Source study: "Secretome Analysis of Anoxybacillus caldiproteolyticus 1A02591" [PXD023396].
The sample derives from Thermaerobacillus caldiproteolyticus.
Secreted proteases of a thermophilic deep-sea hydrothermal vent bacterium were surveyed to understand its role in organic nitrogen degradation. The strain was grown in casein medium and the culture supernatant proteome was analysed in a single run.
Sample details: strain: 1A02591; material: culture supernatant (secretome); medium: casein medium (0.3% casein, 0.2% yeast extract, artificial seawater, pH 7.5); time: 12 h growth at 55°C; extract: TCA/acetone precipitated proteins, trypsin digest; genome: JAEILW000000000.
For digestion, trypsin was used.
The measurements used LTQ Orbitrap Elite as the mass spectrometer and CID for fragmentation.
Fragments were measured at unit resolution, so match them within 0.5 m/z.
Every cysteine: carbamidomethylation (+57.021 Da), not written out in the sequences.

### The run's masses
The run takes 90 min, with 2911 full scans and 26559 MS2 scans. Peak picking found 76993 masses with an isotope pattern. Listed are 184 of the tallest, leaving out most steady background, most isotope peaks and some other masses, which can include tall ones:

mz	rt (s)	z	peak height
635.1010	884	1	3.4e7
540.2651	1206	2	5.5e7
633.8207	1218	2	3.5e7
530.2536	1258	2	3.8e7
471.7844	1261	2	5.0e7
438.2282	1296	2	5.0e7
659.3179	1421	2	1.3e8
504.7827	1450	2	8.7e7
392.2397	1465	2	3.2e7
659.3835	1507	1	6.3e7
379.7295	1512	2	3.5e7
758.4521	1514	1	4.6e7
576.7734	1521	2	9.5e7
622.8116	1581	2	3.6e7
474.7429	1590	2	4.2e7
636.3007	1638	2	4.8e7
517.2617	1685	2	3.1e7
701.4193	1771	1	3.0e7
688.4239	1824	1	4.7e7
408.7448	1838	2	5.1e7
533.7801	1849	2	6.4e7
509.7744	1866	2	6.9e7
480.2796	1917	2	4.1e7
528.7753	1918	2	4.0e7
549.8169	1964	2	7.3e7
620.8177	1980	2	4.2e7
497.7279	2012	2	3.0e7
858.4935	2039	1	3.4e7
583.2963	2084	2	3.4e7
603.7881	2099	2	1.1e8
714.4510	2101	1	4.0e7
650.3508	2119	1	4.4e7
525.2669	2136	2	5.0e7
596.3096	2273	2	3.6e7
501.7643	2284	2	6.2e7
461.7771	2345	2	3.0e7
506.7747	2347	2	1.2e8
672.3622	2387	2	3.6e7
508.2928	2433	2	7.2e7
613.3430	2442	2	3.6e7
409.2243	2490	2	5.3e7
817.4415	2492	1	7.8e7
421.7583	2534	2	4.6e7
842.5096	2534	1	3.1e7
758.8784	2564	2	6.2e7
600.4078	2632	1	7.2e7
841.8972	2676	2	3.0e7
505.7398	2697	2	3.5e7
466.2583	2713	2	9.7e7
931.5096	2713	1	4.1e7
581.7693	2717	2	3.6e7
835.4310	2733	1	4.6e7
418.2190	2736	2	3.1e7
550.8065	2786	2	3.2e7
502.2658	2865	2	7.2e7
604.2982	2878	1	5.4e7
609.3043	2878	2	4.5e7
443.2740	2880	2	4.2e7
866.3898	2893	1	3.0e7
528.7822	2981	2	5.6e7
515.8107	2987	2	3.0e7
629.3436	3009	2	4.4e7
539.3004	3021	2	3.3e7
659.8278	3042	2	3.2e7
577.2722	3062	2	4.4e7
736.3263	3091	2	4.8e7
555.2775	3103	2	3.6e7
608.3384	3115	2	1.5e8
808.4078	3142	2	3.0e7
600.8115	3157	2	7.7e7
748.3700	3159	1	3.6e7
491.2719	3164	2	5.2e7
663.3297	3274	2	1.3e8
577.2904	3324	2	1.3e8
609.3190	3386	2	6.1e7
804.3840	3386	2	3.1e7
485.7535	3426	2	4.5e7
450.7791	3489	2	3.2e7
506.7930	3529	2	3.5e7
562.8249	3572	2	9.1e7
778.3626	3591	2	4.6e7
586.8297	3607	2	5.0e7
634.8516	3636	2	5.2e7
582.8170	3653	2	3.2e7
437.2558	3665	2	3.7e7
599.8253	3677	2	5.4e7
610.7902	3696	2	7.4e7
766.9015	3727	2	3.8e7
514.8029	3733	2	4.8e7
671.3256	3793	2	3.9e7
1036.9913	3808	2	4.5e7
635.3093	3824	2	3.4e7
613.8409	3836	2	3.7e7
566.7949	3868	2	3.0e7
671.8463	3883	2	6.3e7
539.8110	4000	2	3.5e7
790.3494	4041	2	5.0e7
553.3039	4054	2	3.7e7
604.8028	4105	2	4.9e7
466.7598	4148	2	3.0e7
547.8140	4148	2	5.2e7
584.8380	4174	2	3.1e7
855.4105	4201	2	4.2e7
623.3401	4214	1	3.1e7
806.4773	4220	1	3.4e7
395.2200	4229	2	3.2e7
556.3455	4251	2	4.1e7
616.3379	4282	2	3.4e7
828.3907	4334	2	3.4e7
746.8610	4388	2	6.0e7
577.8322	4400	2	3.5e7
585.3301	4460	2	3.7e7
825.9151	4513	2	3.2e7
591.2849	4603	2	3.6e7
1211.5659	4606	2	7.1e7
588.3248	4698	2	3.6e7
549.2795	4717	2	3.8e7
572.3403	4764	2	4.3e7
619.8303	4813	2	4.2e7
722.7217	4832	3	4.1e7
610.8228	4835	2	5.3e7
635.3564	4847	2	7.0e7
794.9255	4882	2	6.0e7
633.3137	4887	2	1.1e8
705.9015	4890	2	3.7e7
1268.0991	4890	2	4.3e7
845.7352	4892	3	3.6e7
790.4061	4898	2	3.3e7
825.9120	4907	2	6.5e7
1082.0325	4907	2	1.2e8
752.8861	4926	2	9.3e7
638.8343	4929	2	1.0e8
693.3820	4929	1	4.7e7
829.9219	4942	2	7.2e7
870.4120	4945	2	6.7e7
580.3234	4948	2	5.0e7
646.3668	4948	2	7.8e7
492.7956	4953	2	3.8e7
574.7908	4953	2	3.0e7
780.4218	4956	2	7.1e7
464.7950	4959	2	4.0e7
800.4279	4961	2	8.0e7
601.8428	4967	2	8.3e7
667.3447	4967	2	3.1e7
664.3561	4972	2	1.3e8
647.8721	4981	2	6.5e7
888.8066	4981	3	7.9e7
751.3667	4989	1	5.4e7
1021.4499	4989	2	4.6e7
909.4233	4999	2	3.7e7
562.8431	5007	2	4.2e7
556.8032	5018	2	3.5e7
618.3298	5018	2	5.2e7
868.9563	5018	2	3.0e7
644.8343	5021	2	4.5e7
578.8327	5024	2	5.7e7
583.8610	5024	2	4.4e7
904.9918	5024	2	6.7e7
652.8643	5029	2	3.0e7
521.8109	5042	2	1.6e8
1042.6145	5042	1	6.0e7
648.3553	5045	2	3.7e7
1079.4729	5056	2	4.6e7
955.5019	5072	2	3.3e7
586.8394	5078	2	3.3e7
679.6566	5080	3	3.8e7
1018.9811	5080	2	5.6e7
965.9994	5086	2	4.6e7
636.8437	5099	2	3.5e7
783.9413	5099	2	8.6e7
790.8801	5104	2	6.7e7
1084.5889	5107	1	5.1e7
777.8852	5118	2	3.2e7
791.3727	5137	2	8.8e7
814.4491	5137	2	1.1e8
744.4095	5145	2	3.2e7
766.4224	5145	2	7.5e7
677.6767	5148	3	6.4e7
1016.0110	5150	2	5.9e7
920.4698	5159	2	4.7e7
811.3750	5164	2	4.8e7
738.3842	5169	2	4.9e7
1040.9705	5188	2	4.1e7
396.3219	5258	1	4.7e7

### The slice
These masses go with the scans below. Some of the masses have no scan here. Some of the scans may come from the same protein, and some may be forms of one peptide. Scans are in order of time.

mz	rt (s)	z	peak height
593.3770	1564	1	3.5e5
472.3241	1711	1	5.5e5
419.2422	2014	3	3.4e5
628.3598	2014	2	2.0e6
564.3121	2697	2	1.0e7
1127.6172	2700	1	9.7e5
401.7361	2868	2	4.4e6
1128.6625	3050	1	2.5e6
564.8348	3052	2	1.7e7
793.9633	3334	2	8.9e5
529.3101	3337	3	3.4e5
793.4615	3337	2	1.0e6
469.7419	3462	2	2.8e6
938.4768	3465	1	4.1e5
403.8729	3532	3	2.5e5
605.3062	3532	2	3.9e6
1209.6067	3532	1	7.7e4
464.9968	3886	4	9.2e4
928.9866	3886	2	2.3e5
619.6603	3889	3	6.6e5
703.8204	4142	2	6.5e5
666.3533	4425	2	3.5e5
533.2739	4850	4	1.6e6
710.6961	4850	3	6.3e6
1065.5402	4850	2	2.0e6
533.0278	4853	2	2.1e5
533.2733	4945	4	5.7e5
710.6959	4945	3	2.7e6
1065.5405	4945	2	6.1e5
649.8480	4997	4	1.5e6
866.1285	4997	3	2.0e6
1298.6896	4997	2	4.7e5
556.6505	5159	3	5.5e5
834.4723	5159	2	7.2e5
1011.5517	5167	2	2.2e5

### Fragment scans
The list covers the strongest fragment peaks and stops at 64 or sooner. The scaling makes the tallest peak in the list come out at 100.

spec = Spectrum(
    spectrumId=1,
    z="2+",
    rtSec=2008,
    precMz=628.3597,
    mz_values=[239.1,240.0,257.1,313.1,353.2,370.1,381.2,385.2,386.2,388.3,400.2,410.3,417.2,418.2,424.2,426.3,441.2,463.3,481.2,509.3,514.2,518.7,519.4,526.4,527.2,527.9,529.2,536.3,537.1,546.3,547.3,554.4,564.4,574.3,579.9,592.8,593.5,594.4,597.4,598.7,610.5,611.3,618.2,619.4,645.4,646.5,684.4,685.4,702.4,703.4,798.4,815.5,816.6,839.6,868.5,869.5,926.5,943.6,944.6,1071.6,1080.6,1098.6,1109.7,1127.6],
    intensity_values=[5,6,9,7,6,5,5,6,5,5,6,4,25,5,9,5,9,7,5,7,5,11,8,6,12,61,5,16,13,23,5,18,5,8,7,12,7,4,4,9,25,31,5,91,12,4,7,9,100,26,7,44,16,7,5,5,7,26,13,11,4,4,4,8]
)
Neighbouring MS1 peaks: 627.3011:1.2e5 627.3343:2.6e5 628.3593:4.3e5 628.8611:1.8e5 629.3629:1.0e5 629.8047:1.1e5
Putative IDs:
1. ALQQLGVENRK - 99%
Fragment annotation: 313.1 [b3], 400.2 [y3-NH3], 417.2 [y3], 418.2 [y3 isotope], 424.2 [b4-NH3], 441.2 [b4], 526.4 [a5], 527.2 [y9-H2O++], 536.3 [b5-H2O or y9++], 546.3 [y4], 547.3 [y4 isotope], 554.4 [b5], 592.8 [y10++], 611.3 [b6], 619.4 [precursor-H2O++], 645.4 [y5], 646.5 [y5 isotope], 684.4 [y6-H2O], 685.4 [y6-NH3], 702.4 [y6], 703.4 [y6 isotope], 798.4 [y7-NH3], 815.5 [y7], 816.6 [y7 isotope], 839.6 [b8], 926.5 [y8-NH3], 943.6 [y8], 944.6 [y8 isotope], 1071.6 [y9], 1109.7 [b10]

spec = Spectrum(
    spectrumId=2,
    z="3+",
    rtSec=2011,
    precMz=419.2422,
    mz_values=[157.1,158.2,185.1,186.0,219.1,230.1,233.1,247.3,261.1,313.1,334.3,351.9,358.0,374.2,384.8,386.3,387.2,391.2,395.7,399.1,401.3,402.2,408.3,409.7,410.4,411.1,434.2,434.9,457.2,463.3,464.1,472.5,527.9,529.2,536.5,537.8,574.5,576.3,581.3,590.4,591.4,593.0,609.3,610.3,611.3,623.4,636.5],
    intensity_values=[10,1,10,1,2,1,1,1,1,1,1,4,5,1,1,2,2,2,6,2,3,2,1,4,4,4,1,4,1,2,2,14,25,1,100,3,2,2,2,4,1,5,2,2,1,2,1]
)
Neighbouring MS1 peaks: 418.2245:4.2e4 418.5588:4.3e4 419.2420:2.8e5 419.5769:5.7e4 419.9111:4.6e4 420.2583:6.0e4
Putative IDs:
1. ALQQLGVENRK - 99%
Fragment annotation: 157.1 [a2 or b3++], 185.1 [b2], 472.5 [y8++], 536.5 [y9++], 593.0 [y10++]

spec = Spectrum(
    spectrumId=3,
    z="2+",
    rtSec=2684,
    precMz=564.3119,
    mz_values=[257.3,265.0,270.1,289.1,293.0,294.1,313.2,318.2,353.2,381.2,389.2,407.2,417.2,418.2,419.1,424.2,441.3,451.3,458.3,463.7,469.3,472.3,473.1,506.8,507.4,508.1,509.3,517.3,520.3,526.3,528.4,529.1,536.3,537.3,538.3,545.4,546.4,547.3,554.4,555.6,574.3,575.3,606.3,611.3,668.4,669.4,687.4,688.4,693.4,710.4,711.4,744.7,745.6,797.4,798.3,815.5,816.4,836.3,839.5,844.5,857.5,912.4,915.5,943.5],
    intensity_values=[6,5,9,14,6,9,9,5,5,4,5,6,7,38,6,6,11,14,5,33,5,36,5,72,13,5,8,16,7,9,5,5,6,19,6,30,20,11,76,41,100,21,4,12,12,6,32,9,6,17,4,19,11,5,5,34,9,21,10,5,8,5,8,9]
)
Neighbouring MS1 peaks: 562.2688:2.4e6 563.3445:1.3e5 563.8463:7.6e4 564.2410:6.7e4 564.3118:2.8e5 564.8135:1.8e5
Compared with scan 1, this peptide measures about 128.10 Da lighter. The peaks in common include that scan's b3, b4, b5, b6 and b8. Shifted by that mass: scan 1's y3 to 289.1 (y2 here), y4 to 418.2 (y3 here), y5 to 517.3 (y4 here), y6 to 574.3 (y5 here), y7 to 687.4 (y6 here).
Putative IDs:
1. ALQQLGVENR - 99%
Fragment annotation: 289.1 [y2], 313.2 [b3], 418.2 [y3], 419.1 [y3 isotope], 424.2 [b4-NH3], 441.3 [b4], 472.3 [y8++], 517.3 [y4], 526.3 [a5], 536.3 [b5-H2O], 537.3 [b5-NH3], 538.3 [b5-NH3 isotope], 554.4 [b5], 574.3 [y5], 575.3 [y5 isotope], 611.3 [b6], 687.4 [y6], 688.4 [y6 isotope], 693.4 [b7-NH3], 710.4 [b7], 711.4 [b7 isotope], 797.4 [y7-H2O], 798.3 [y7-NH3], 815.5 [y7], 816.4 [y7 isotope], 839.5 [b8], 943.5 [y8]

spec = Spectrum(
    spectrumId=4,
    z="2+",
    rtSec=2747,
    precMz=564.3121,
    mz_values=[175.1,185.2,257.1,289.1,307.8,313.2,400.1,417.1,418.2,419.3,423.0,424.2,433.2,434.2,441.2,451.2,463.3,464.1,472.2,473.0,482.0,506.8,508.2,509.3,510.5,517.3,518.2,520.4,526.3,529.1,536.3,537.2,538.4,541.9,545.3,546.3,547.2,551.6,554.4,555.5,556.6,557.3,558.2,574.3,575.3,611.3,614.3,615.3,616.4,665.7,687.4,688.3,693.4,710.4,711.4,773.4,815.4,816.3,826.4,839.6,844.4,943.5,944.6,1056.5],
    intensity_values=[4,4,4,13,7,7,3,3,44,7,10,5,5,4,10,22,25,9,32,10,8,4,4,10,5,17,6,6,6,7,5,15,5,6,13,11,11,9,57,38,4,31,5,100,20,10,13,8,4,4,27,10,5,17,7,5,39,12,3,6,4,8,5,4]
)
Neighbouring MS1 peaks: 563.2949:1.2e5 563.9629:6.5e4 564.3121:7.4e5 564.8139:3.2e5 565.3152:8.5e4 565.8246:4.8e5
Same precursor as scan 3. Recurring here: scan 3's y2, y3, y4, y5, y6, y7, y8 and y8++.
Putative IDs:
1. ALQQLGVENR - 99%
Fragment annotation: 175.1 [y1], 185.2 [b2], 289.1 [y2], 313.2 [b3], 400.1 [y3-H2O], 418.2 [y3], 419.3 [y3 isotope], 441.2 [b4], 463.3 [y8-H2O++], 472.2 [y8++], 517.3 [y4], 518.2 [y4 isotope], 526.3 [a5], 536.3 [b5-H2O], 537.2 [b5-NH3], 538.4 [b5-NH3 isotope], 554.4 [b5], 557.3 [y5-NH3], 558.2 [y5-NH3 isotope], 574.3 [y5], 575.3 [y5 isotope], 611.3 [b6], 687.4 [y6], 688.3 [y6 isotope], 693.4 [b7-NH3], 710.4 [b7], 711.4 [b7 isotope], 815.4 [y7], 816.3 [y7 isotope], 839.6 [b8], 943.5 [y8], 944.6 [y8 isotope], 1056.5 [y9]

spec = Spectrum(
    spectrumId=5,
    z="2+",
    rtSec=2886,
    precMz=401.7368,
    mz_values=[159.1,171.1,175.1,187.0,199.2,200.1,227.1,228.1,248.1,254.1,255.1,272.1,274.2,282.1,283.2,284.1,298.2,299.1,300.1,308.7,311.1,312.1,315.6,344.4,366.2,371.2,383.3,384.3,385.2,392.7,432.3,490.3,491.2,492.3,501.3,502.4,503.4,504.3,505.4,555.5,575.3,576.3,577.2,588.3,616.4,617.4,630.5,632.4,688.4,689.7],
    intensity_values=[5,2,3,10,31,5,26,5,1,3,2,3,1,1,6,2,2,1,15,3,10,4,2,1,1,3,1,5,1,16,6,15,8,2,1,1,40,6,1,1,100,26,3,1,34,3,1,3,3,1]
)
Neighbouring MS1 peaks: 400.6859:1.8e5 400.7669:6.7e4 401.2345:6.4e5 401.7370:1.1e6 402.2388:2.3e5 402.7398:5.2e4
Putative IDs:
1. DAIAAITK - 85%
Fragment annotation: 159.1 [a2], 187.0 [b2], 272.1 [a3], 283.2 [b3-NH3], 300.1 [b3], 371.2 [b4], 392.7 [precursor-H2O++], 432.3 [y4], 503.4 [y5], 504.3 [y5 isotope], 616.4 [y6], 617.4 [y6 isotope]

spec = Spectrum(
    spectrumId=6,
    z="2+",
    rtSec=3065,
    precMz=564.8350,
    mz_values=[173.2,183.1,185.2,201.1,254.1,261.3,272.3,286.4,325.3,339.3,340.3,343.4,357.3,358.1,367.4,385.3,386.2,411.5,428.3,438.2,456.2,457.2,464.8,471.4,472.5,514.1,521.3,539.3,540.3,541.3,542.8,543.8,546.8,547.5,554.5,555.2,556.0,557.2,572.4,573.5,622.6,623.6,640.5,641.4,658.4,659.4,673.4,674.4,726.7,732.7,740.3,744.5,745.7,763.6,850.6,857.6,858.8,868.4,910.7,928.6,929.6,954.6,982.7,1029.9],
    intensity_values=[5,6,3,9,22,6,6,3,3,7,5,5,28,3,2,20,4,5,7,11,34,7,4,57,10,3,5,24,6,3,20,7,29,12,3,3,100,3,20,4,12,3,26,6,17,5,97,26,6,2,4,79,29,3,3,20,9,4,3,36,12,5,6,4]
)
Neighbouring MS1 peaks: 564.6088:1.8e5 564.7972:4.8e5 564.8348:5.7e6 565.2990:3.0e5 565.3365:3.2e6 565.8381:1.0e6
Putative IDs:
1. VTALATTPINK - 99%
Fragment annotation: 173.2 [a2], 183.1 [b2-H2O], 201.1 [b2], 254.1 [b3-H2O], 272.3 [b3], 357.3 [a4 or y3-NH3], 385.3 [b4], 386.2 [b4 isotope], 428.3 [a5], 438.2 [b5-H2O], 456.2 [b5], 457.2 [b5 isotope], 464.8 [y9++], 471.4 [y4], 472.5 [y4 isotope], 539.3 [b6-H2O], 540.3 [b6-H2O isotope], 556.0 [precursor-H2O++], 572.4 [y5], 573.5 [y5 isotope], 640.5 [b7-H2O], 641.4 [b7-H2O isotope], 658.4 [b7], 659.4 [b7 isotope], 673.4 [y6], 674.4 [y6 isotope], 744.5 [y7], 745.7 [y7 isotope], 850.6 [b9-H2O], 857.6 [y8], 868.4 [b9], 928.6 [y9], 929.6 [y9 isotope], 954.6 [a10]

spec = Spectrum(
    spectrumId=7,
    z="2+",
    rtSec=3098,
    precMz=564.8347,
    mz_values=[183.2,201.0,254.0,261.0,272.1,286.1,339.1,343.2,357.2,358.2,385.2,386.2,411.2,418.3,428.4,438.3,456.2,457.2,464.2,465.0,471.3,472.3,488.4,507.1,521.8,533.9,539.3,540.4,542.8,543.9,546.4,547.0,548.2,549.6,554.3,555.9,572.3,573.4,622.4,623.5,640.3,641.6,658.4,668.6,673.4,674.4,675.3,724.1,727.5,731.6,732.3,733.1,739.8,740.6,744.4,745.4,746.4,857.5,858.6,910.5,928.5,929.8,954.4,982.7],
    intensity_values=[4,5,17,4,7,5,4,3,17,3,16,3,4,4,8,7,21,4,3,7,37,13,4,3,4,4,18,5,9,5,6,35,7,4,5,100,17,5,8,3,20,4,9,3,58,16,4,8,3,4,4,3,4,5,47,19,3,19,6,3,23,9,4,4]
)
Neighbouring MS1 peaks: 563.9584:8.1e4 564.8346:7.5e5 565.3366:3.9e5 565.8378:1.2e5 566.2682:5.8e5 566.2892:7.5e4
Same precursor as scan 6. Recurring here: scan 6's b5, b7, y4, y5, y6, y7, y8 and y9.
Putative IDs:
1. VTALATTPINK - 99%
Fragment annotation: 183.2 [b2-H2O], 201.0 [b2], 254.0 [b3-H2O], 261.0 [y2], 272.1 [b3], 357.2 [y3-NH3 or a4], 385.2 [b4], 386.2 [b4 isotope], 438.3 [b5-H2O], 456.2 [b5], 457.2 [b5 isotope], 471.3 [y4], 472.3 [y4 isotope], 539.3 [b6-H2O], 540.4 [b6-H2O isotope], 554.3 [y5-H2O], 555.9 [precursor-H2O++], 572.3 [y5], 573.4 [y5 isotope], 640.3 [b7-H2O], 658.4 [b7], 673.4 [y6], 674.4 [y6 isotope], 744.4 [y7], 745.4 [y7 isotope], 857.5 [y8], 858.6 [y8 isotope], 910.5 [y9-H2O], 928.5 [y9], 982.7 [b10]

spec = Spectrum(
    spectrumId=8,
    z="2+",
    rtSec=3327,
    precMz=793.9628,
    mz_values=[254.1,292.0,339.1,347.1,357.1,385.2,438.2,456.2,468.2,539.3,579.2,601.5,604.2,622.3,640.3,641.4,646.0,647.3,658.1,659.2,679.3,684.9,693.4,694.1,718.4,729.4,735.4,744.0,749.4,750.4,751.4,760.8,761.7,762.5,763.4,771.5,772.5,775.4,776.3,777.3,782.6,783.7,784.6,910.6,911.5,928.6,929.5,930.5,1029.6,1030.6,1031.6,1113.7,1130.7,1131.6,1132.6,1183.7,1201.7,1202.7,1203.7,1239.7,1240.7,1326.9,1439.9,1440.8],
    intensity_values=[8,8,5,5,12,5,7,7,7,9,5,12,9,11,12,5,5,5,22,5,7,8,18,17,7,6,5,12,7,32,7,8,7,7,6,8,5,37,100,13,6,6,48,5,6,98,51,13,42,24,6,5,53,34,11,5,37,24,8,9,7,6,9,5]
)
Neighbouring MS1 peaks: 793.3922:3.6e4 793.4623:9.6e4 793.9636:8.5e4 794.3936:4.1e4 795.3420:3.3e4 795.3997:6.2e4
Putative IDs:
1. VTALATTPINKESLK as its M+1 isotope - 99%
Fragment annotation: 254.1 [b3-H2O], 347.1 [y3], 357.1 [a4], 385.2 [b4], 438.2 [b5-H2O], 539.3 [b6-H2O], 601.5 [y11++], 604.2 [y5], 640.3 [b7-H2O], 658.1 [y12++], 693.4 [y13++], 718.4 [y6], 744.0 [y14++], 784.6 [precursor-H2O++], 910.6 [y8-H2O], 911.5 [y8-NH3], 928.6 [y8], 929.5 [y8 isotope], 1029.6 [y9], 1030.6 [y9 isotope], 1130.7 [y10], 1131.6 [y10 isotope], 1183.7 [y11-H2O], 1201.7 [y11], 1202.7 [y11 isotope], 1239.7 [b12], 1240.7 [b12 isotope], 1326.9 [b13], 1439.9 [b14], 1440.8 [b14 isotope]

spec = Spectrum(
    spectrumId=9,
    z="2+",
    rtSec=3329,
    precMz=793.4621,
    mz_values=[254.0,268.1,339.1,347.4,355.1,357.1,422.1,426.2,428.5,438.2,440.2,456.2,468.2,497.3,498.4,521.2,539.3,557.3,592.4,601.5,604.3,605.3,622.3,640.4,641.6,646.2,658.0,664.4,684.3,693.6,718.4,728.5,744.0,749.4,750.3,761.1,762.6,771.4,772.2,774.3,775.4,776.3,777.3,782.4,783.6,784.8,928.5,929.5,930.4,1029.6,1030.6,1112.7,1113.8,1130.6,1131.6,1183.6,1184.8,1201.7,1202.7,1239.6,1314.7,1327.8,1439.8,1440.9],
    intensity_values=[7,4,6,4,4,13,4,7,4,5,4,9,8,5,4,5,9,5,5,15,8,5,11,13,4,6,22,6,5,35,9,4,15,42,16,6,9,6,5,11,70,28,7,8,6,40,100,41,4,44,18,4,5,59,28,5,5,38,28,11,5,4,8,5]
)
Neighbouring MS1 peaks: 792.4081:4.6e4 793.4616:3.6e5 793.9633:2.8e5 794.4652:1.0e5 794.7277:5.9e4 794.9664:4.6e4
Against scan 6, the neutral mass is about 457.25 Da heavier. Shared peaks include that scan's b5. Shifted by that mass: scan 6's y4 to 928.5 (y8 here), y5 to 1029.6 (y9 here), y6 to 1130.6 (y10 here), y7 to 1201.7 (y11 here), y8 to 1314.7 (y12 here).
Putative IDs:
1. VTALATTPINKESLK - 99%
Fragment annotation: 254.0 [b3-H2O], 357.1 [a4], 438.2 [b5-H2O], 456.2 [b5], 539.3 [b6-H2O], 557.3 [b6], 601.5 [y11++], 604.3 [y5], 640.4 [b7-H2O], 658.0 [y12++], 684.3 [y13-H2O++], 693.6 [y13++], 718.4 [y6], 744.0 [y14++], 784.8 [precursor-H2O++], 928.5 [y8], 929.5 [y8 isotope], 1029.6 [y9], 1030.6 [y9 isotope], 1112.7 [y10-H2O], 1130.6 [y10], 1131.6 [y10 isotope], 1183.6 [y11-H2O], 1201.7 [y11], 1202.7 [y11 isotope], 1239.6 [b12], 1314.7 [y12], 1439.8 [b14], 1440.9 [b14 isotope]

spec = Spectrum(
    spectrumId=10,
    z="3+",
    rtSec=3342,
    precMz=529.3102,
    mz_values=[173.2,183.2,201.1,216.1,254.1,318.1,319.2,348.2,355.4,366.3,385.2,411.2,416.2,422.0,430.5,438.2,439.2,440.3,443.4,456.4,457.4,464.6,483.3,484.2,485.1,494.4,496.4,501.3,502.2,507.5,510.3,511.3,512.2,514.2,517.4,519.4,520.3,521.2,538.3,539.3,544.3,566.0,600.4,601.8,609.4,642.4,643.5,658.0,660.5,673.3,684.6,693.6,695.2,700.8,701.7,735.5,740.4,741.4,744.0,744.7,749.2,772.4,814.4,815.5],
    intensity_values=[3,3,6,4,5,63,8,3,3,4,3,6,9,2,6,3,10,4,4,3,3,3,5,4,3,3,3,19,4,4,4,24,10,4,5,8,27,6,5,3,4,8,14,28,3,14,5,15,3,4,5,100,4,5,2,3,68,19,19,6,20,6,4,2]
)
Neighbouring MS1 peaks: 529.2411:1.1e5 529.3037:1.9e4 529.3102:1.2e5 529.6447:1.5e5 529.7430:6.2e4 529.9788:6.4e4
Same neutral mass as scan 9, in a different charge state and at about the same time. Shared peaks include scan 9's y11++, y12++, y13++ and y14++.
Putative IDs:
1. VTALATTPINKESLK - 90%
Fragment annotation: 173.2 [a2], 201.1 [b2], 385.2 [b4], 416.2 [y7++], 439.2 [y12+++ or b5-NH3], 566.0 [y10++], 601.8 [y11++], 658.0 [y12++], 693.6 [y13++], 744.0 [y14++]

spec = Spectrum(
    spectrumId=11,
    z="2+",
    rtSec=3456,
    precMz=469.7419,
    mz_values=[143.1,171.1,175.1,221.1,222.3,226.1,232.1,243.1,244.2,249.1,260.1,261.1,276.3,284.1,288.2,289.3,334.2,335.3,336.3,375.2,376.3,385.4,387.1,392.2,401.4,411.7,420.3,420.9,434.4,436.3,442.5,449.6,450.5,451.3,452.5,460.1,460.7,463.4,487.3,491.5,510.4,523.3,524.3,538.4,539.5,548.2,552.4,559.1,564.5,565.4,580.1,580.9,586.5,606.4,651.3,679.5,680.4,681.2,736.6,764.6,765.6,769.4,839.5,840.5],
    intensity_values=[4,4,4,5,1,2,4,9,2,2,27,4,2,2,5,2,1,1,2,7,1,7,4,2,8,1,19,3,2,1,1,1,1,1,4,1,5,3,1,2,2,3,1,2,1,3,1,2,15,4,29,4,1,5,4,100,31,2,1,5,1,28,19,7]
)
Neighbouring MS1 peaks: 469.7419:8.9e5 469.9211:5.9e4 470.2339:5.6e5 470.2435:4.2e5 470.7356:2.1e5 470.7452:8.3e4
Putative IDs:
1. VCDYLIR - 99%
Fragment annotation: 175.1 [y1], 232.1 [a2], 243.1 [b2-NH3], 260.1 [b2], 288.2 [y2], 375.2 [b3], 376.3 [b3 isotope], 401.4 [y3], 420.3 [y6++], 460.7 [precursor-H2O++], 538.4 [b4], 564.5 [y4], 565.4 [y4 isotope], 651.3 [b5], 679.5 [y5], 680.4 [y5 isotope], 839.5 [y6], 840.5 [y6 isotope]

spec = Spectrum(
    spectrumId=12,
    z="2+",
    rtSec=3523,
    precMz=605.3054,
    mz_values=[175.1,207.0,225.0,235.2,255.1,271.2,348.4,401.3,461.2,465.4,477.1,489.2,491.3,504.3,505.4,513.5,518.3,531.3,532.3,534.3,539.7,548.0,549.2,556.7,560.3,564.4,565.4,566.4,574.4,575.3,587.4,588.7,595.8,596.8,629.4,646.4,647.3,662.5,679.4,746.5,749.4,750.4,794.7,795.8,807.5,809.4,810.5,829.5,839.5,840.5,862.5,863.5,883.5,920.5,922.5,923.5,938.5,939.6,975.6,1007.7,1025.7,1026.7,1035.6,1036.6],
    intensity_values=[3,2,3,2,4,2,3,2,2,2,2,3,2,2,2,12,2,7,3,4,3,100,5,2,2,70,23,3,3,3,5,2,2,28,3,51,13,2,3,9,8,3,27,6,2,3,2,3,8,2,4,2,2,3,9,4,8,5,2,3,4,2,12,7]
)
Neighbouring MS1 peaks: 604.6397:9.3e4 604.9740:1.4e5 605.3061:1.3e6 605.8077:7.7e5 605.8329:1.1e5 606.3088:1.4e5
Relative to scan 11, this peptide measures about 271.13 Da heavier. Recurring here: scan 11's y1, y3, y4, y5 and y6. Moved by the same mass: scan 11's b2 to 531.3 (b4 here), b3 to 646.4 (b5 here), b4 to 809.4 (b6 here), b5 to 922.5 (b7 here).
Putative IDs:
1. DRVCDYLIR - 99%
Fragment annotation: 175.1 [y1], 255.1 [b2-NH3], 401.3 [y3], 531.3 [b4], 532.3 [b4 isotope], 548.0 [y8++], 564.4 [y4], 565.4 [y4 isotope], 629.4 [b5-NH3], 646.4 [b5], 647.3 [b5 isotope], 679.4 [y5], 809.4 [b6], 810.5 [b6 isotope], 839.5 [y6], 840.5 [y6 isotope], 920.5 [y7-H2O], 922.5 [b7], 923.5 [b7 isotope], 938.5 [y7], 939.6 [y7 isotope], 1035.6 [b8], 1036.6 [b8 isotope]

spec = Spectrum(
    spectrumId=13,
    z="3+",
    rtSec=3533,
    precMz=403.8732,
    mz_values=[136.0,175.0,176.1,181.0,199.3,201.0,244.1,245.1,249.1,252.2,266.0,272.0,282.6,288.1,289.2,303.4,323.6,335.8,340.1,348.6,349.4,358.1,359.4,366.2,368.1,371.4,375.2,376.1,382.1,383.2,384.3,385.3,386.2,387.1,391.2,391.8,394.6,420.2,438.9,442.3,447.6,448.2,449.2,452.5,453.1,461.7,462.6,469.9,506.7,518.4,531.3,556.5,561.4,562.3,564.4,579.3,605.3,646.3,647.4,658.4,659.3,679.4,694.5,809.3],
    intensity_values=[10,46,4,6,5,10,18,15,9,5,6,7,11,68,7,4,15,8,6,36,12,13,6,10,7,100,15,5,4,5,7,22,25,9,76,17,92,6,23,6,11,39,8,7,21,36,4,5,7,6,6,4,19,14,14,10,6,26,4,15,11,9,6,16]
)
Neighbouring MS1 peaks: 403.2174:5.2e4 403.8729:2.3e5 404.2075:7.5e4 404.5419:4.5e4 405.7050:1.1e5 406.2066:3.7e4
The same neutral mass as scan 12, at another charge and at about the same time. The peaks in common include that scan's b4, b5, b6, y1, y4 and y5.
Putative IDs:
1. DRVCDYLIR - 99%
Fragment annotation: 136.0 [imm. Y], 175.0 [y1], 244.1 [a2], 272.0 [b2], 282.6 [y4++], 288.1 [y2], 323.6 [b5++], 340.1 [y5++], 384.3 [y3-NH3], 420.2 [y6++], 461.7 [b7++], 469.9 [y7++], 518.4 [b8++], 531.3 [b4], 564.4 [y4], 646.3 [b5], 647.4 [b5 isotope], 679.4 [y5], 809.3 [b6]

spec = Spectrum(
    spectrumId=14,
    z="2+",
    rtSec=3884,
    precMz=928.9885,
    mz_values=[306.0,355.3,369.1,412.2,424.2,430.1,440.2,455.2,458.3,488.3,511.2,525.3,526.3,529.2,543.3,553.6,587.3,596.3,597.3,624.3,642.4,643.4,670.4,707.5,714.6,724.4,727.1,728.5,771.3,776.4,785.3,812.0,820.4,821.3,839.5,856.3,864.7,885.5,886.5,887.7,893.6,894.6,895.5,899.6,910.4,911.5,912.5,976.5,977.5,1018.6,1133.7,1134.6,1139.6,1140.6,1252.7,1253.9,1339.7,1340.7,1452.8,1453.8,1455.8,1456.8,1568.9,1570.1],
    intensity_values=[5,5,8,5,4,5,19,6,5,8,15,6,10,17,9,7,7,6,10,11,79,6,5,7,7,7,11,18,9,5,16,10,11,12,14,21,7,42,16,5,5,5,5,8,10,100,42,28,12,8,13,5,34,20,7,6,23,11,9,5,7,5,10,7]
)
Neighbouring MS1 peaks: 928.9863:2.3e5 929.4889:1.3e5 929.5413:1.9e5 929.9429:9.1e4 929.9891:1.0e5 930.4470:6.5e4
Putative IDs:
1. YAAVLSLYHDQGHIAAK - 99%
Fragment annotation: 587.3 [b6-H2O], 596.3 [y6], 670.4 [y12++], 707.5 [y7-NH3], 724.4 [y7], 727.1 [y13++], 728.5 [b13++], 820.4 [b15++], 839.5 [y8], 856.3 [b16++], 976.5 [y9], 977.5 [y9 isotope], 1018.6 [b9], 1133.7 [b10], 1134.6 [b10 isotope], 1139.6 [y10], 1140.6 [y10 isotope], 1252.7 [y11], 1253.9 [y11 isotope], 1339.7 [y12], 1340.7 [y12 isotope], 1452.8 [y13], 1453.8 [y13 isotope], 1455.8 [b13], 1456.8 [b13 isotope], 1568.9 [b14]

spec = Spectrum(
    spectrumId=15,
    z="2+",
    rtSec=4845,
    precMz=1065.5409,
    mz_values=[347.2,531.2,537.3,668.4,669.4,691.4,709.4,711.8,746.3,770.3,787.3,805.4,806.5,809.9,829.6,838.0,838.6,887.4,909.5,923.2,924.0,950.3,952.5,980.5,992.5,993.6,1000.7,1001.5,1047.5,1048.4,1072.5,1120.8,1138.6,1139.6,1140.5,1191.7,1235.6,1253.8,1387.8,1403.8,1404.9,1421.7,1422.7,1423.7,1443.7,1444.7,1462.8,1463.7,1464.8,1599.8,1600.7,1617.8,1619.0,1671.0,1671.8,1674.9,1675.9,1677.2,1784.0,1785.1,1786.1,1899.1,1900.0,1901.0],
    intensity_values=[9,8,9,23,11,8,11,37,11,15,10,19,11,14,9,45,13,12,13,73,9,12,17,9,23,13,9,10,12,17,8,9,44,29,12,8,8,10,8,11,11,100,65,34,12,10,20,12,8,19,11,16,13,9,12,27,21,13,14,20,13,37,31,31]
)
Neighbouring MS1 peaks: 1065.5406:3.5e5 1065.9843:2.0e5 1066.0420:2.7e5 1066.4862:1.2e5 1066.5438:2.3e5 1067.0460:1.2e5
Putative IDs:
1. GIDAVGPVPADSVFHHALN[Deamidated]GR - 98%
Fragment annotation: 347.2 [y3], 531.2 [y5], 668.4 [y6], 669.4 [y6 isotope], 691.4 [b8-H2O], 709.4 [b8], 711.8 [y13++], 805.4 [y7], 806.5 [b9], 809.9 [y15++], 838.0 [y16++], 887.4 [y17++], 923.2 [y18++], 952.5 [y8], 980.5 [y19++], 992.5 [b11], 993.6 [b11 isotope], 1138.6 [y10], 1139.6 [y10 isotope], 1235.6 [y11-H2O], 1421.7 [y13], 1422.7 [y13 isotope], 1462.8 [b15], 1463.7 [b15 isotope], 1599.8 [b16], 1600.7 [b16 isotope], 1617.8 [y15], 1674.9 [y16], 1675.9 [y16 isotope], 1784.0 [b18], 1899.1 [b19], 1900.0 [b19 isotope]

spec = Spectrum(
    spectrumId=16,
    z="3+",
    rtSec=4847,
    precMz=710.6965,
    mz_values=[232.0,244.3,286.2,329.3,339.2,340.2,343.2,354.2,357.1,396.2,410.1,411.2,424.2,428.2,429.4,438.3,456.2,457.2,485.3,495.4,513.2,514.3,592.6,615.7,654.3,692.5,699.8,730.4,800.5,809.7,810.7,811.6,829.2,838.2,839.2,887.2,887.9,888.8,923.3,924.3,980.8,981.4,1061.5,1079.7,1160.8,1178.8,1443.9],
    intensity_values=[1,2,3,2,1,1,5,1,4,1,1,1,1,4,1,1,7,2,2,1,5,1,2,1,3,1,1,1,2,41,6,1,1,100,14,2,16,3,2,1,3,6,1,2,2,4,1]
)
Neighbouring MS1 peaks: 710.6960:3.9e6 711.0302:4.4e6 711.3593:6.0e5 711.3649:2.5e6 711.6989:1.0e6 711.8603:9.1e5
Same neutral mass as scan 15, in a different charge state and at about the same time. Recurring here: that scan's y15++, y16++, y17++, y18++ and y19++.
Putative IDs:
1. GIDAVGPVPADSVFHHALN[Deamidated]GR - 80%
Fragment annotation: 286.2 [b3], 357.1 [b4], 428.2 [a5], 456.2 [b5], 457.2 [b5 isotope], 485.3 [a6], 809.7 [y15++], 838.2 [y16++], 887.9 [y17++], 923.3 [y18++], 980.8 [y19++], 1178.8 [b13]

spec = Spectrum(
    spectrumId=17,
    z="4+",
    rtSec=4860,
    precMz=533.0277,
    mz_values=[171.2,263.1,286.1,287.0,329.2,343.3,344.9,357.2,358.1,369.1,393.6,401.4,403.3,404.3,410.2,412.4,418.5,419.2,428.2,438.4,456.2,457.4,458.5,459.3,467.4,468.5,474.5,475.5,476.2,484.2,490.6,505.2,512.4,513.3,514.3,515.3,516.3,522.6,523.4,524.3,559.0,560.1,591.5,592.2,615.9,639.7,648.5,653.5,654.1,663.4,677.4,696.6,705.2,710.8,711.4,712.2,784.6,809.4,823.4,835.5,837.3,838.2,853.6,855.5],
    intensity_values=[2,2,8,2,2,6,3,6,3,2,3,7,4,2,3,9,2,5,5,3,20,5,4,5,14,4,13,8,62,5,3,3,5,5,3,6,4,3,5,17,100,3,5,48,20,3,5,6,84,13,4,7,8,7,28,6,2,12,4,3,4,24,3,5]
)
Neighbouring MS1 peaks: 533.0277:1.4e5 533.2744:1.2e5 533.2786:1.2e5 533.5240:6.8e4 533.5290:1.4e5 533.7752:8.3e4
Putative IDs:
1. GIDAVGPVPADSVFHHALNGR - 85%
Fragment annotation: 171.2 [b2], 286.1 [b3], 357.2 [b4], 412.4 [y11-H2O+++], 456.2 [b5], 457.4 [b5 isotope], 459.3 [y4], 474.5 [y13+++], 476.2 [y8++], 559.0 [y16+++], 663.4 [b14++]

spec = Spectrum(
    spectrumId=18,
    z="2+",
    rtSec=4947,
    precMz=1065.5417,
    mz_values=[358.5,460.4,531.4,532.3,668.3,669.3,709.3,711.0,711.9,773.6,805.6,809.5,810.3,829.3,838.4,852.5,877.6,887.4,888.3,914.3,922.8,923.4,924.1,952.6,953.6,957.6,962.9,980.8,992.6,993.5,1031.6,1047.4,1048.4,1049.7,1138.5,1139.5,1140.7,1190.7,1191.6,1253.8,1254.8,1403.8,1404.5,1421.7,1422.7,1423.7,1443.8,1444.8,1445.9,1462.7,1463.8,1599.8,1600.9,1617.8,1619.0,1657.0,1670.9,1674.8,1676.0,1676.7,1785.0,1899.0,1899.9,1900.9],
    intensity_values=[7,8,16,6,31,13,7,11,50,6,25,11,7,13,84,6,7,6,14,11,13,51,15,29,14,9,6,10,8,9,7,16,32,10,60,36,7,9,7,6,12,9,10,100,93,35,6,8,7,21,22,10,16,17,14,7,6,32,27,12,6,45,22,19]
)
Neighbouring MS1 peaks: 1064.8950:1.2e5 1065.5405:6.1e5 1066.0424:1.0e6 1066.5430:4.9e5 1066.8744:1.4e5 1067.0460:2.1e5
The same precursor as scan 15, but 2 min later. Recurring here: scan 15's y13, y15, y15++, y16, y16++, y17++, y18++ and y19++.
Putative IDs:
1. GIDAVGPVPADSVFHHALN[Deamidated]GR - 95%
Fragment annotation: 460.4 [y4], 531.4 [y5], 532.3 [y5 isotope], 668.3 [y6], 669.3 [y6 isotope], 709.3 [b8], 805.6 [y7], 809.5 [y15++], 838.4 [y16++], 877.6 [b10], 887.4 [y17++], 914.3 [y18-H2O++], 923.4 [y18++], 952.6 [y8], 953.6 [y8 isotope], 980.8 [y19++], 992.6 [b11], 1138.5 [y10], 1139.5 [y10 isotope], 1253.8 [y11], 1403.8 [y13-H2O], 1404.5 [y13-NH3], 1421.7 [y13], 1422.7 [y13 isotope], 1444.8 [b15-H2O], 1445.9 [b15-H2O isotope], 1462.7 [b15], 1463.8 [b15 isotope], 1599.8 [b16], 1600.9 [y15-NH3], 1617.8 [y15], 1619.0 [y15 isotope], 1657.0 [y16-H2O], 1670.9 [b17], 1674.8 [y16], 1899.0 [b19], 1899.9 [b19 isotope]

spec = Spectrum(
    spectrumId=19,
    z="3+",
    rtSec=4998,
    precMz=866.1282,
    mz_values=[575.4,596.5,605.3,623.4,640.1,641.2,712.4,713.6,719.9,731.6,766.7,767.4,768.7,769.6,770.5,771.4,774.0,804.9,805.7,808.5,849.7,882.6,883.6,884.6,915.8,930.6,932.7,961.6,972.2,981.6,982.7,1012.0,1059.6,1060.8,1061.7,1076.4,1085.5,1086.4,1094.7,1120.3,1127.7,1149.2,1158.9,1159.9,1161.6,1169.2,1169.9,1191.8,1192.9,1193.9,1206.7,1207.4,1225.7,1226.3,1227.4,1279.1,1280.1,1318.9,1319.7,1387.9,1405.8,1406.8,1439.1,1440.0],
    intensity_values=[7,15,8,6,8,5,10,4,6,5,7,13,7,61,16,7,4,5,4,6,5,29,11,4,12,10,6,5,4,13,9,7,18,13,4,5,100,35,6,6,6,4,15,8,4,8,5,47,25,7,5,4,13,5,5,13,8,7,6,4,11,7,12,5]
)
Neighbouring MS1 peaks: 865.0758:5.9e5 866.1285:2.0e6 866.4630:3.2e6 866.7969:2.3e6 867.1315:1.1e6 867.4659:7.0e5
Putative IDs:
1. ALDKPEIYEVCSPLVIGHSEVLK - 99%
Fragment annotation: 575.4 [y5], 596.5 [y11++], 640.1 [y12++], 712.4 [y6], 713.6 [y6 isotope], 767.4 [b7], 769.6 [y7], 770.5 [y7 isotope], 808.5 [b14++], 882.6 [y8], 883.6 [y8 isotope], 915.8 [y16++], 930.6 [b8], 972.2 [y17++], 981.6 [y9], 982.7 [y9 isotope], 1059.6 [b9], 1060.8 [b9 isotope], 1085.5 [y19++], 1094.7 [y10], 1149.2 [y20++], 1158.9 [b10], 1159.9 [b10 isotope], 1169.2 [b21++], 1191.8 [y11], 1192.9 [y11 isotope], 1206.7 [y21++], 1225.7 [b22++], 1279.1 [y12], 1280.1 [y12 isotope], 1318.9 [b11], 1319.7 [b11 isotope], 1405.8 [b12], 1406.8 [b12 isotope], 1439.1 [y13], 1440.0 [y13 isotope]

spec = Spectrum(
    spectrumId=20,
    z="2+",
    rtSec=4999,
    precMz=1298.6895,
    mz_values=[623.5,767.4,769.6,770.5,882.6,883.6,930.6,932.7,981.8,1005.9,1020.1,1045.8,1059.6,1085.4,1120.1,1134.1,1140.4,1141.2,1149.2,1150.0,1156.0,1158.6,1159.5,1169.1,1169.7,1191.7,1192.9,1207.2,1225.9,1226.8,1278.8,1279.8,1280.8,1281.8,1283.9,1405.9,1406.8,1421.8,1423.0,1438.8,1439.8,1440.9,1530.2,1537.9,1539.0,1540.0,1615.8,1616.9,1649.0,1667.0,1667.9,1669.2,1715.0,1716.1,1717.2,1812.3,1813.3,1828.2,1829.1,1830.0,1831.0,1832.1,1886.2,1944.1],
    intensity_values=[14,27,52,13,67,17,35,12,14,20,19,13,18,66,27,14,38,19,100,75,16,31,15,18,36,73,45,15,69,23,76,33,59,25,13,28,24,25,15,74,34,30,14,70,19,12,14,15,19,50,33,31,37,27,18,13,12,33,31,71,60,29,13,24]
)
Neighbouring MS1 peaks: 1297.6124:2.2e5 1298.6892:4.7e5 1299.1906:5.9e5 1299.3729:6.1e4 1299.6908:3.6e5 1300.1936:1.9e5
The same neutral mass as scan 19, in a different charge state and at about the same time. Shared peaks include scan 19's y7, y8, y9, y11, y12, y13, y19++ and y20++.
Putative IDs:
1. ALDKPEIYEVCSPLVIGHSEVLK - 99%
Fragment annotation: 767.4 [b7], 769.6 [y7], 770.5 [y7 isotope], 882.6 [y8], 883.6 [y8 isotope], 930.6 [b8], 981.8 [y9], 1059.6 [b9], 1085.4 [y19++], 1149.2 [y20++], 1158.6 [b10], 1159.5 [b10 isotope], 1191.7 [y11], 1192.9 [y11 isotope], 1225.9 [b22++], 1278.8 [y12], 1279.8 [y12 isotope], 1421.8 [y13-NH3], 1438.8 [y13], 1439.8 [y13 isotope], 1537.9 [y14], 1539.0 [y14 isotope], 1615.8 [b14], 1616.9 [b14 isotope], 1649.0 [y15-H2O], 1667.0 [y15], 1667.9 [y15 isotope], 1715.0 [b15], 1716.1 [b15 isotope], 1828.2 [b16], 1829.1 [b16 isotope], 1830.0 [y16], 1831.0 [y16 isotope]

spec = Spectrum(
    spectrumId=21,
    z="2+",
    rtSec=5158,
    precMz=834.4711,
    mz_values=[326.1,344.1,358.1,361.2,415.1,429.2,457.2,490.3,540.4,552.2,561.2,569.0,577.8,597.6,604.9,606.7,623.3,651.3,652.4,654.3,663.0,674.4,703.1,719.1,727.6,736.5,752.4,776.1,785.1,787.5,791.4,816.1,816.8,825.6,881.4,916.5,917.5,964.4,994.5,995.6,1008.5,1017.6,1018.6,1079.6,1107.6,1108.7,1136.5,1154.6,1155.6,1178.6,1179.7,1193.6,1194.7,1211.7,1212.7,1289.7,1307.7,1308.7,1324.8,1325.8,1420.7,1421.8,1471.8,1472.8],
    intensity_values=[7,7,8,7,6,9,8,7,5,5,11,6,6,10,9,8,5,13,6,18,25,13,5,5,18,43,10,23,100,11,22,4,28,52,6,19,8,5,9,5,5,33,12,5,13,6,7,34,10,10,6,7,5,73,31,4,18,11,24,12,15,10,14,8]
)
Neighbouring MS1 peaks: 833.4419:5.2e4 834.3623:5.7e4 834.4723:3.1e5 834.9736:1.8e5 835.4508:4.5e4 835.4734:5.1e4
Putative IDs:
1. VPFIGHTEILAELTK - 99%
Fragment annotation: 326.1 [b3-H2O], 361.2 [y3], 429.2 [a4], 457.2 [b4], 490.3 [y4], 561.2 [y5], 577.8 [y10++], 623.3 [a6], 651.3 [b6], 652.4 [b6 isotope], 663.0 [y12++], 674.4 [y6], 727.6 [y13-H2O++], 736.5 [y13++], 752.4 [b7], 776.1 [y14-H2O++], 785.1 [y14++], 787.5 [y7], 825.6 [precursor-H2O++], 881.4 [b8], 916.5 [y8], 917.5 [y8 isotope], 994.5 [b9], 995.6 [b9 isotope], 1017.6 [y9], 1018.6 [y9 isotope], 1079.6 [a10], 1107.6 [b10], 1108.7 [b10 isotope], 1136.5 [y10-H2O], 1154.6 [y10], 1155.6 [y10 isotope], 1178.6 [b11], 1179.7 [b11 isotope], 1193.6 [y11-H2O], 1211.7 [y11], 1212.7 [y11 isotope], 1289.7 [b12-H2O], 1307.7 [b12], 1308.7 [b12 isotope], 1324.8 [y12], 1325.8 [y12 isotope], 1420.7 [b13], 1421.8 [b13 isotope], 1471.8 [y13], 1472.8 [y13 isotope]

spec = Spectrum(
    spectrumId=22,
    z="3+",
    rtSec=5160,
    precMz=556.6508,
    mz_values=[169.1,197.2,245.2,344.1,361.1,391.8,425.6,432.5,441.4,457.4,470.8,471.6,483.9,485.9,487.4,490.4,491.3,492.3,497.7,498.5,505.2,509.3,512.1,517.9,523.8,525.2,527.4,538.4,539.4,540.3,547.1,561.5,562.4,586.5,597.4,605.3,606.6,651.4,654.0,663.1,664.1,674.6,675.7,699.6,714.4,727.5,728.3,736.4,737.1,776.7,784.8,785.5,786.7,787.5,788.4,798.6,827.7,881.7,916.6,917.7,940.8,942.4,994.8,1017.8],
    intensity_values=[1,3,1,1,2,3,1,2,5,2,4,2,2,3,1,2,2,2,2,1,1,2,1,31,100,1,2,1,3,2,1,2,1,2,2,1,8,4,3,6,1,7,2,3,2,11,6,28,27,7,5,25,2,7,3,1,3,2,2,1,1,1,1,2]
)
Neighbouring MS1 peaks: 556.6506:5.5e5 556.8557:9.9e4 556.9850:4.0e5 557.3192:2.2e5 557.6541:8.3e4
The same neutral mass as scan 21, in a different charge state and at about the same time. Recurring here: scan 21's b6, y4, y6, y7, y12++, y13++ and y14++.
Putative IDs:
1. VPFIGHTEILAELTK - 99%
Fragment annotation: 197.2 [b2], 441.4 [b8++], 490.4 [y4], 517.9 [y14-H2O+++], 523.8 [y14+++], 606.6 [y11++], 651.4 [b6], 654.0 [y12-H2O++], 663.1 [y12++], 674.6 [y6], 675.7 [y6 isotope], 727.5 [y13-H2O++], 736.4 [y13++], 784.8 [y14++], 787.5 [y7], 788.4 [y7 isotope]

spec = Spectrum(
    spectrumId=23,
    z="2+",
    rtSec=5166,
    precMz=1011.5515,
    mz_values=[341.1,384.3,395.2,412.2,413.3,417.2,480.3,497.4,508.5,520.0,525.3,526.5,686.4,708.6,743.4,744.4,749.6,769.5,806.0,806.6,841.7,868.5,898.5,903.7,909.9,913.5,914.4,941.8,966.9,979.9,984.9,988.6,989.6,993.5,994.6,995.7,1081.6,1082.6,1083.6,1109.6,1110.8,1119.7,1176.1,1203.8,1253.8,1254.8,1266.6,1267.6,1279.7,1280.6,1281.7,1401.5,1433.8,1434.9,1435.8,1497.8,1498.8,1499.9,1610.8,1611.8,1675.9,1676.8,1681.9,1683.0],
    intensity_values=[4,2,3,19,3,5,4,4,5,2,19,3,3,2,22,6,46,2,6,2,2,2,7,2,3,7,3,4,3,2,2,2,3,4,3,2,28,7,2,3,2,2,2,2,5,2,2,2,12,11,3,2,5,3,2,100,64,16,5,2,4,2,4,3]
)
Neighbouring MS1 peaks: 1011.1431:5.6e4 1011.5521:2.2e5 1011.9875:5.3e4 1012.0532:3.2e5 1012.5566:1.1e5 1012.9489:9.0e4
Putative IDs:
1. NIIAIPM[Oxidation]GDPAGIGPEITVK - 99%
Fragment annotation: 341.1 [b3], 395.2 [b4-NH3], 412.2 [b4], 413.3 [b4 isotope], 497.4 [a5], 525.3 [b5], 526.5 [b5 isotope], 686.4 [y6], 743.4 [y7], 744.4 [y7 isotope], 749.6 [y15++], 769.5 [b7], 806.0 [y16++], 1081.6 [y11], 1082.6 [y11 isotope], 1109.6 [b11], 1110.8 [b11 isotope], 1253.8 [y13], 1254.8 [y13 isotope], 1279.7 [b13], 1280.6 [b13 isotope], 1433.8 [b15], 1434.9 [b15 isotope], 1497.8 [y15], 1498.8 [y15 isotope], 1610.8 [y16], 1611.8 [y16 isotope], 1675.9 [b17], 1676.8 [b17 isotope], 1681.9 [y17], 1683.0 [y17 isotope]

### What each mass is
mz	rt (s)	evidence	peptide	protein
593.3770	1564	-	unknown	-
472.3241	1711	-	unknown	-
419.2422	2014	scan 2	ALQQLGVENRK	4-hydroxythreonine-4-phosphate dehydrogenase (A0A7V9Z8J0)
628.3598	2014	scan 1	ALQQLGVENRK	4-hydroxythreonine-4-phosphate dehydrogenase (A0A7V9Z8J0)
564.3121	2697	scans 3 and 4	ALQQLGVENR	4-hydroxythreonine-4-phosphate dehydrogenase (A0A7V9Z8J0)
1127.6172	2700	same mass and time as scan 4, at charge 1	ALQQLGVENR	4-hydroxythreonine-4-phosphate dehydrogenase (A0A7V9Z8J0)
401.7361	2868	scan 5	DAIAAITK	4-hydroxythreonine-4-phosphate dehydrogenase (A0A7V9Z8J0)
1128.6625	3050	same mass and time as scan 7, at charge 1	VTALATTPINK	4-hydroxythreonine-4-phosphate dehydrogenase (A0A7V9Z8J0)
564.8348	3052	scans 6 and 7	VTALATTPINK	4-hydroxythreonine-4-phosphate dehydrogenase (A0A7V9Z8J0)
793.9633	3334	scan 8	VTALATTPINKESLK as its M+1 isotope	4-hydroxythreonine-4-phosphate dehydrogenase (A0A7V9Z8J0)
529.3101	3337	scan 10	VTALATTPINKESLK	4-hydroxythreonine-4-phosphate dehydrogenase (A0A7V9Z8J0)
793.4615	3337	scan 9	VTALATTPINKESLK	4-hydroxythreonine-4-phosphate dehydrogenase (A0A7V9Z8J0)
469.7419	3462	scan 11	VCDYLIR	4-hydroxythreonine-4-phosphate dehydrogenase (A0A7V9Z8J0)
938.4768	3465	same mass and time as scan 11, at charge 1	VCDYLIR	4-hydroxythreonine-4-phosphate dehydrogenase (A0A7V9Z8J0)
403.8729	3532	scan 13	DRVCDYLIR	4-hydroxythreonine-4-phosphate dehydrogenase (A0A7V9Z8J0)
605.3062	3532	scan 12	DRVCDYLIR	4-hydroxythreonine-4-phosphate dehydrogenase (A0A7V9Z8J0)
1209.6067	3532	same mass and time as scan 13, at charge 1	DRVCDYLIR	4-hydroxythreonine-4-phosphate dehydrogenase (A0A7V9Z8J0)
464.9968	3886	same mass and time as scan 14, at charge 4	YAAVLSLYHDQGHIAAK	4-hydroxythreonine-4-phosphate dehydrogenase (A0A7V9Z8J0)
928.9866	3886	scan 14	YAAVLSLYHDQGHIAAK	4-hydroxythreonine-4-phosphate dehydrogenase (A0A7V9Z8J0)
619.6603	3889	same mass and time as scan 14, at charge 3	YAAVLSLYHDQGHIAAK	4-hydroxythreonine-4-phosphate dehydrogenase (A0A7V9Z8J0)
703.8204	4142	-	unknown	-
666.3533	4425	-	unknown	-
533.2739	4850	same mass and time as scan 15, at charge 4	GIDAVGPVPADSVFHHALN[Deamidated]GR	4-hydroxythreonine-4-phosphate dehydrogenase (A0A7V9Z8J0)
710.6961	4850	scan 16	GIDAVGPVPADSVFHHALN[Deamidated]GR (uncertain)	4-hydroxythreonine-4-phosphate dehydrogenase (A0A7V9Z8J0), if the peptide is right
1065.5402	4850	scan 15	GIDAVGPVPADSVFHHALN[Deamidated]GR	4-hydroxythreonine-4-phosphate dehydrogenase (A0A7V9Z8J0)
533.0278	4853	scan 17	GIDAVGPVPADSVFHHALNGR	4-hydroxythreonine-4-phosphate dehydrogenase (A0A7V9Z8J0)
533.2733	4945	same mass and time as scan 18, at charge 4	GIDAVGPVPADSVFHHALN[Deamidated]GR	4-hydroxythreonine-4-phosphate dehydrogenase (A0A7V9Z8J0)
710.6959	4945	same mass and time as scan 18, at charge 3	GIDAVGPVPADSVFHHALN[Deamidated]GR	4-hydroxythreonine-4-phosphate dehydrogenase (A0A7V9Z8J0)
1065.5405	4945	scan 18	GIDAVGPVPADSVFHHALN[Deamidated]GR	4-hydroxythreonine-4-phosphate dehydrogenase (A0A7V9Z8J0)
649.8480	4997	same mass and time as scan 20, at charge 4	ALDKPEIYEVCSPLVIGHSEVLK	4-hydroxythreonine-4-phosphate dehydrogenase (A0A7V9Z8J0)
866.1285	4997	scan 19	ALDKPEIYEVCSPLVIGHSEVLK	4-hydroxythreonine-4-phosphate dehydrogenase (A0A7V9Z8J0)
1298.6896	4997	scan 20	ALDKPEIYEVCSPLVIGHSEVLK	4-hydroxythreonine-4-phosphate dehydrogenase (A0A7V9Z8J0)
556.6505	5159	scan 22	VPFIGHTEILAELTK	4-hydroxythreonine-4-phosphate dehydrogenase (A0A7V9Z8J0)
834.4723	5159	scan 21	VPFIGHTEILAELTK	4-hydroxythreonine-4-phosphate dehydrogenase (A0A7V9Z8J0)
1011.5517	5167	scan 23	NIIAIPM[Oxidation]GDPAGIGPEITVK	4-hydroxythreonine-4-phosphate dehydrogenase (A0A7V9Z8J0)

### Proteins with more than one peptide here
- Scans 1, 2, 3, 4, 5, 6, 7, 8, 9, 10, 11, 12, 13, 14, 15, 17, 18, 19, 20, 21, 22 and 23: 12 peptides of 4-hydroxythreonine-4-phosphate dehydrogenase (HNR31_002815, A0A7V9Z8J0, Thermaerobacillus caldiproteolyticus). These scans cover residues 7-49, 119-133, 137-151, 177-193, 197-207 and 242-279 of its 337 residues. Scan 16 may belong here too.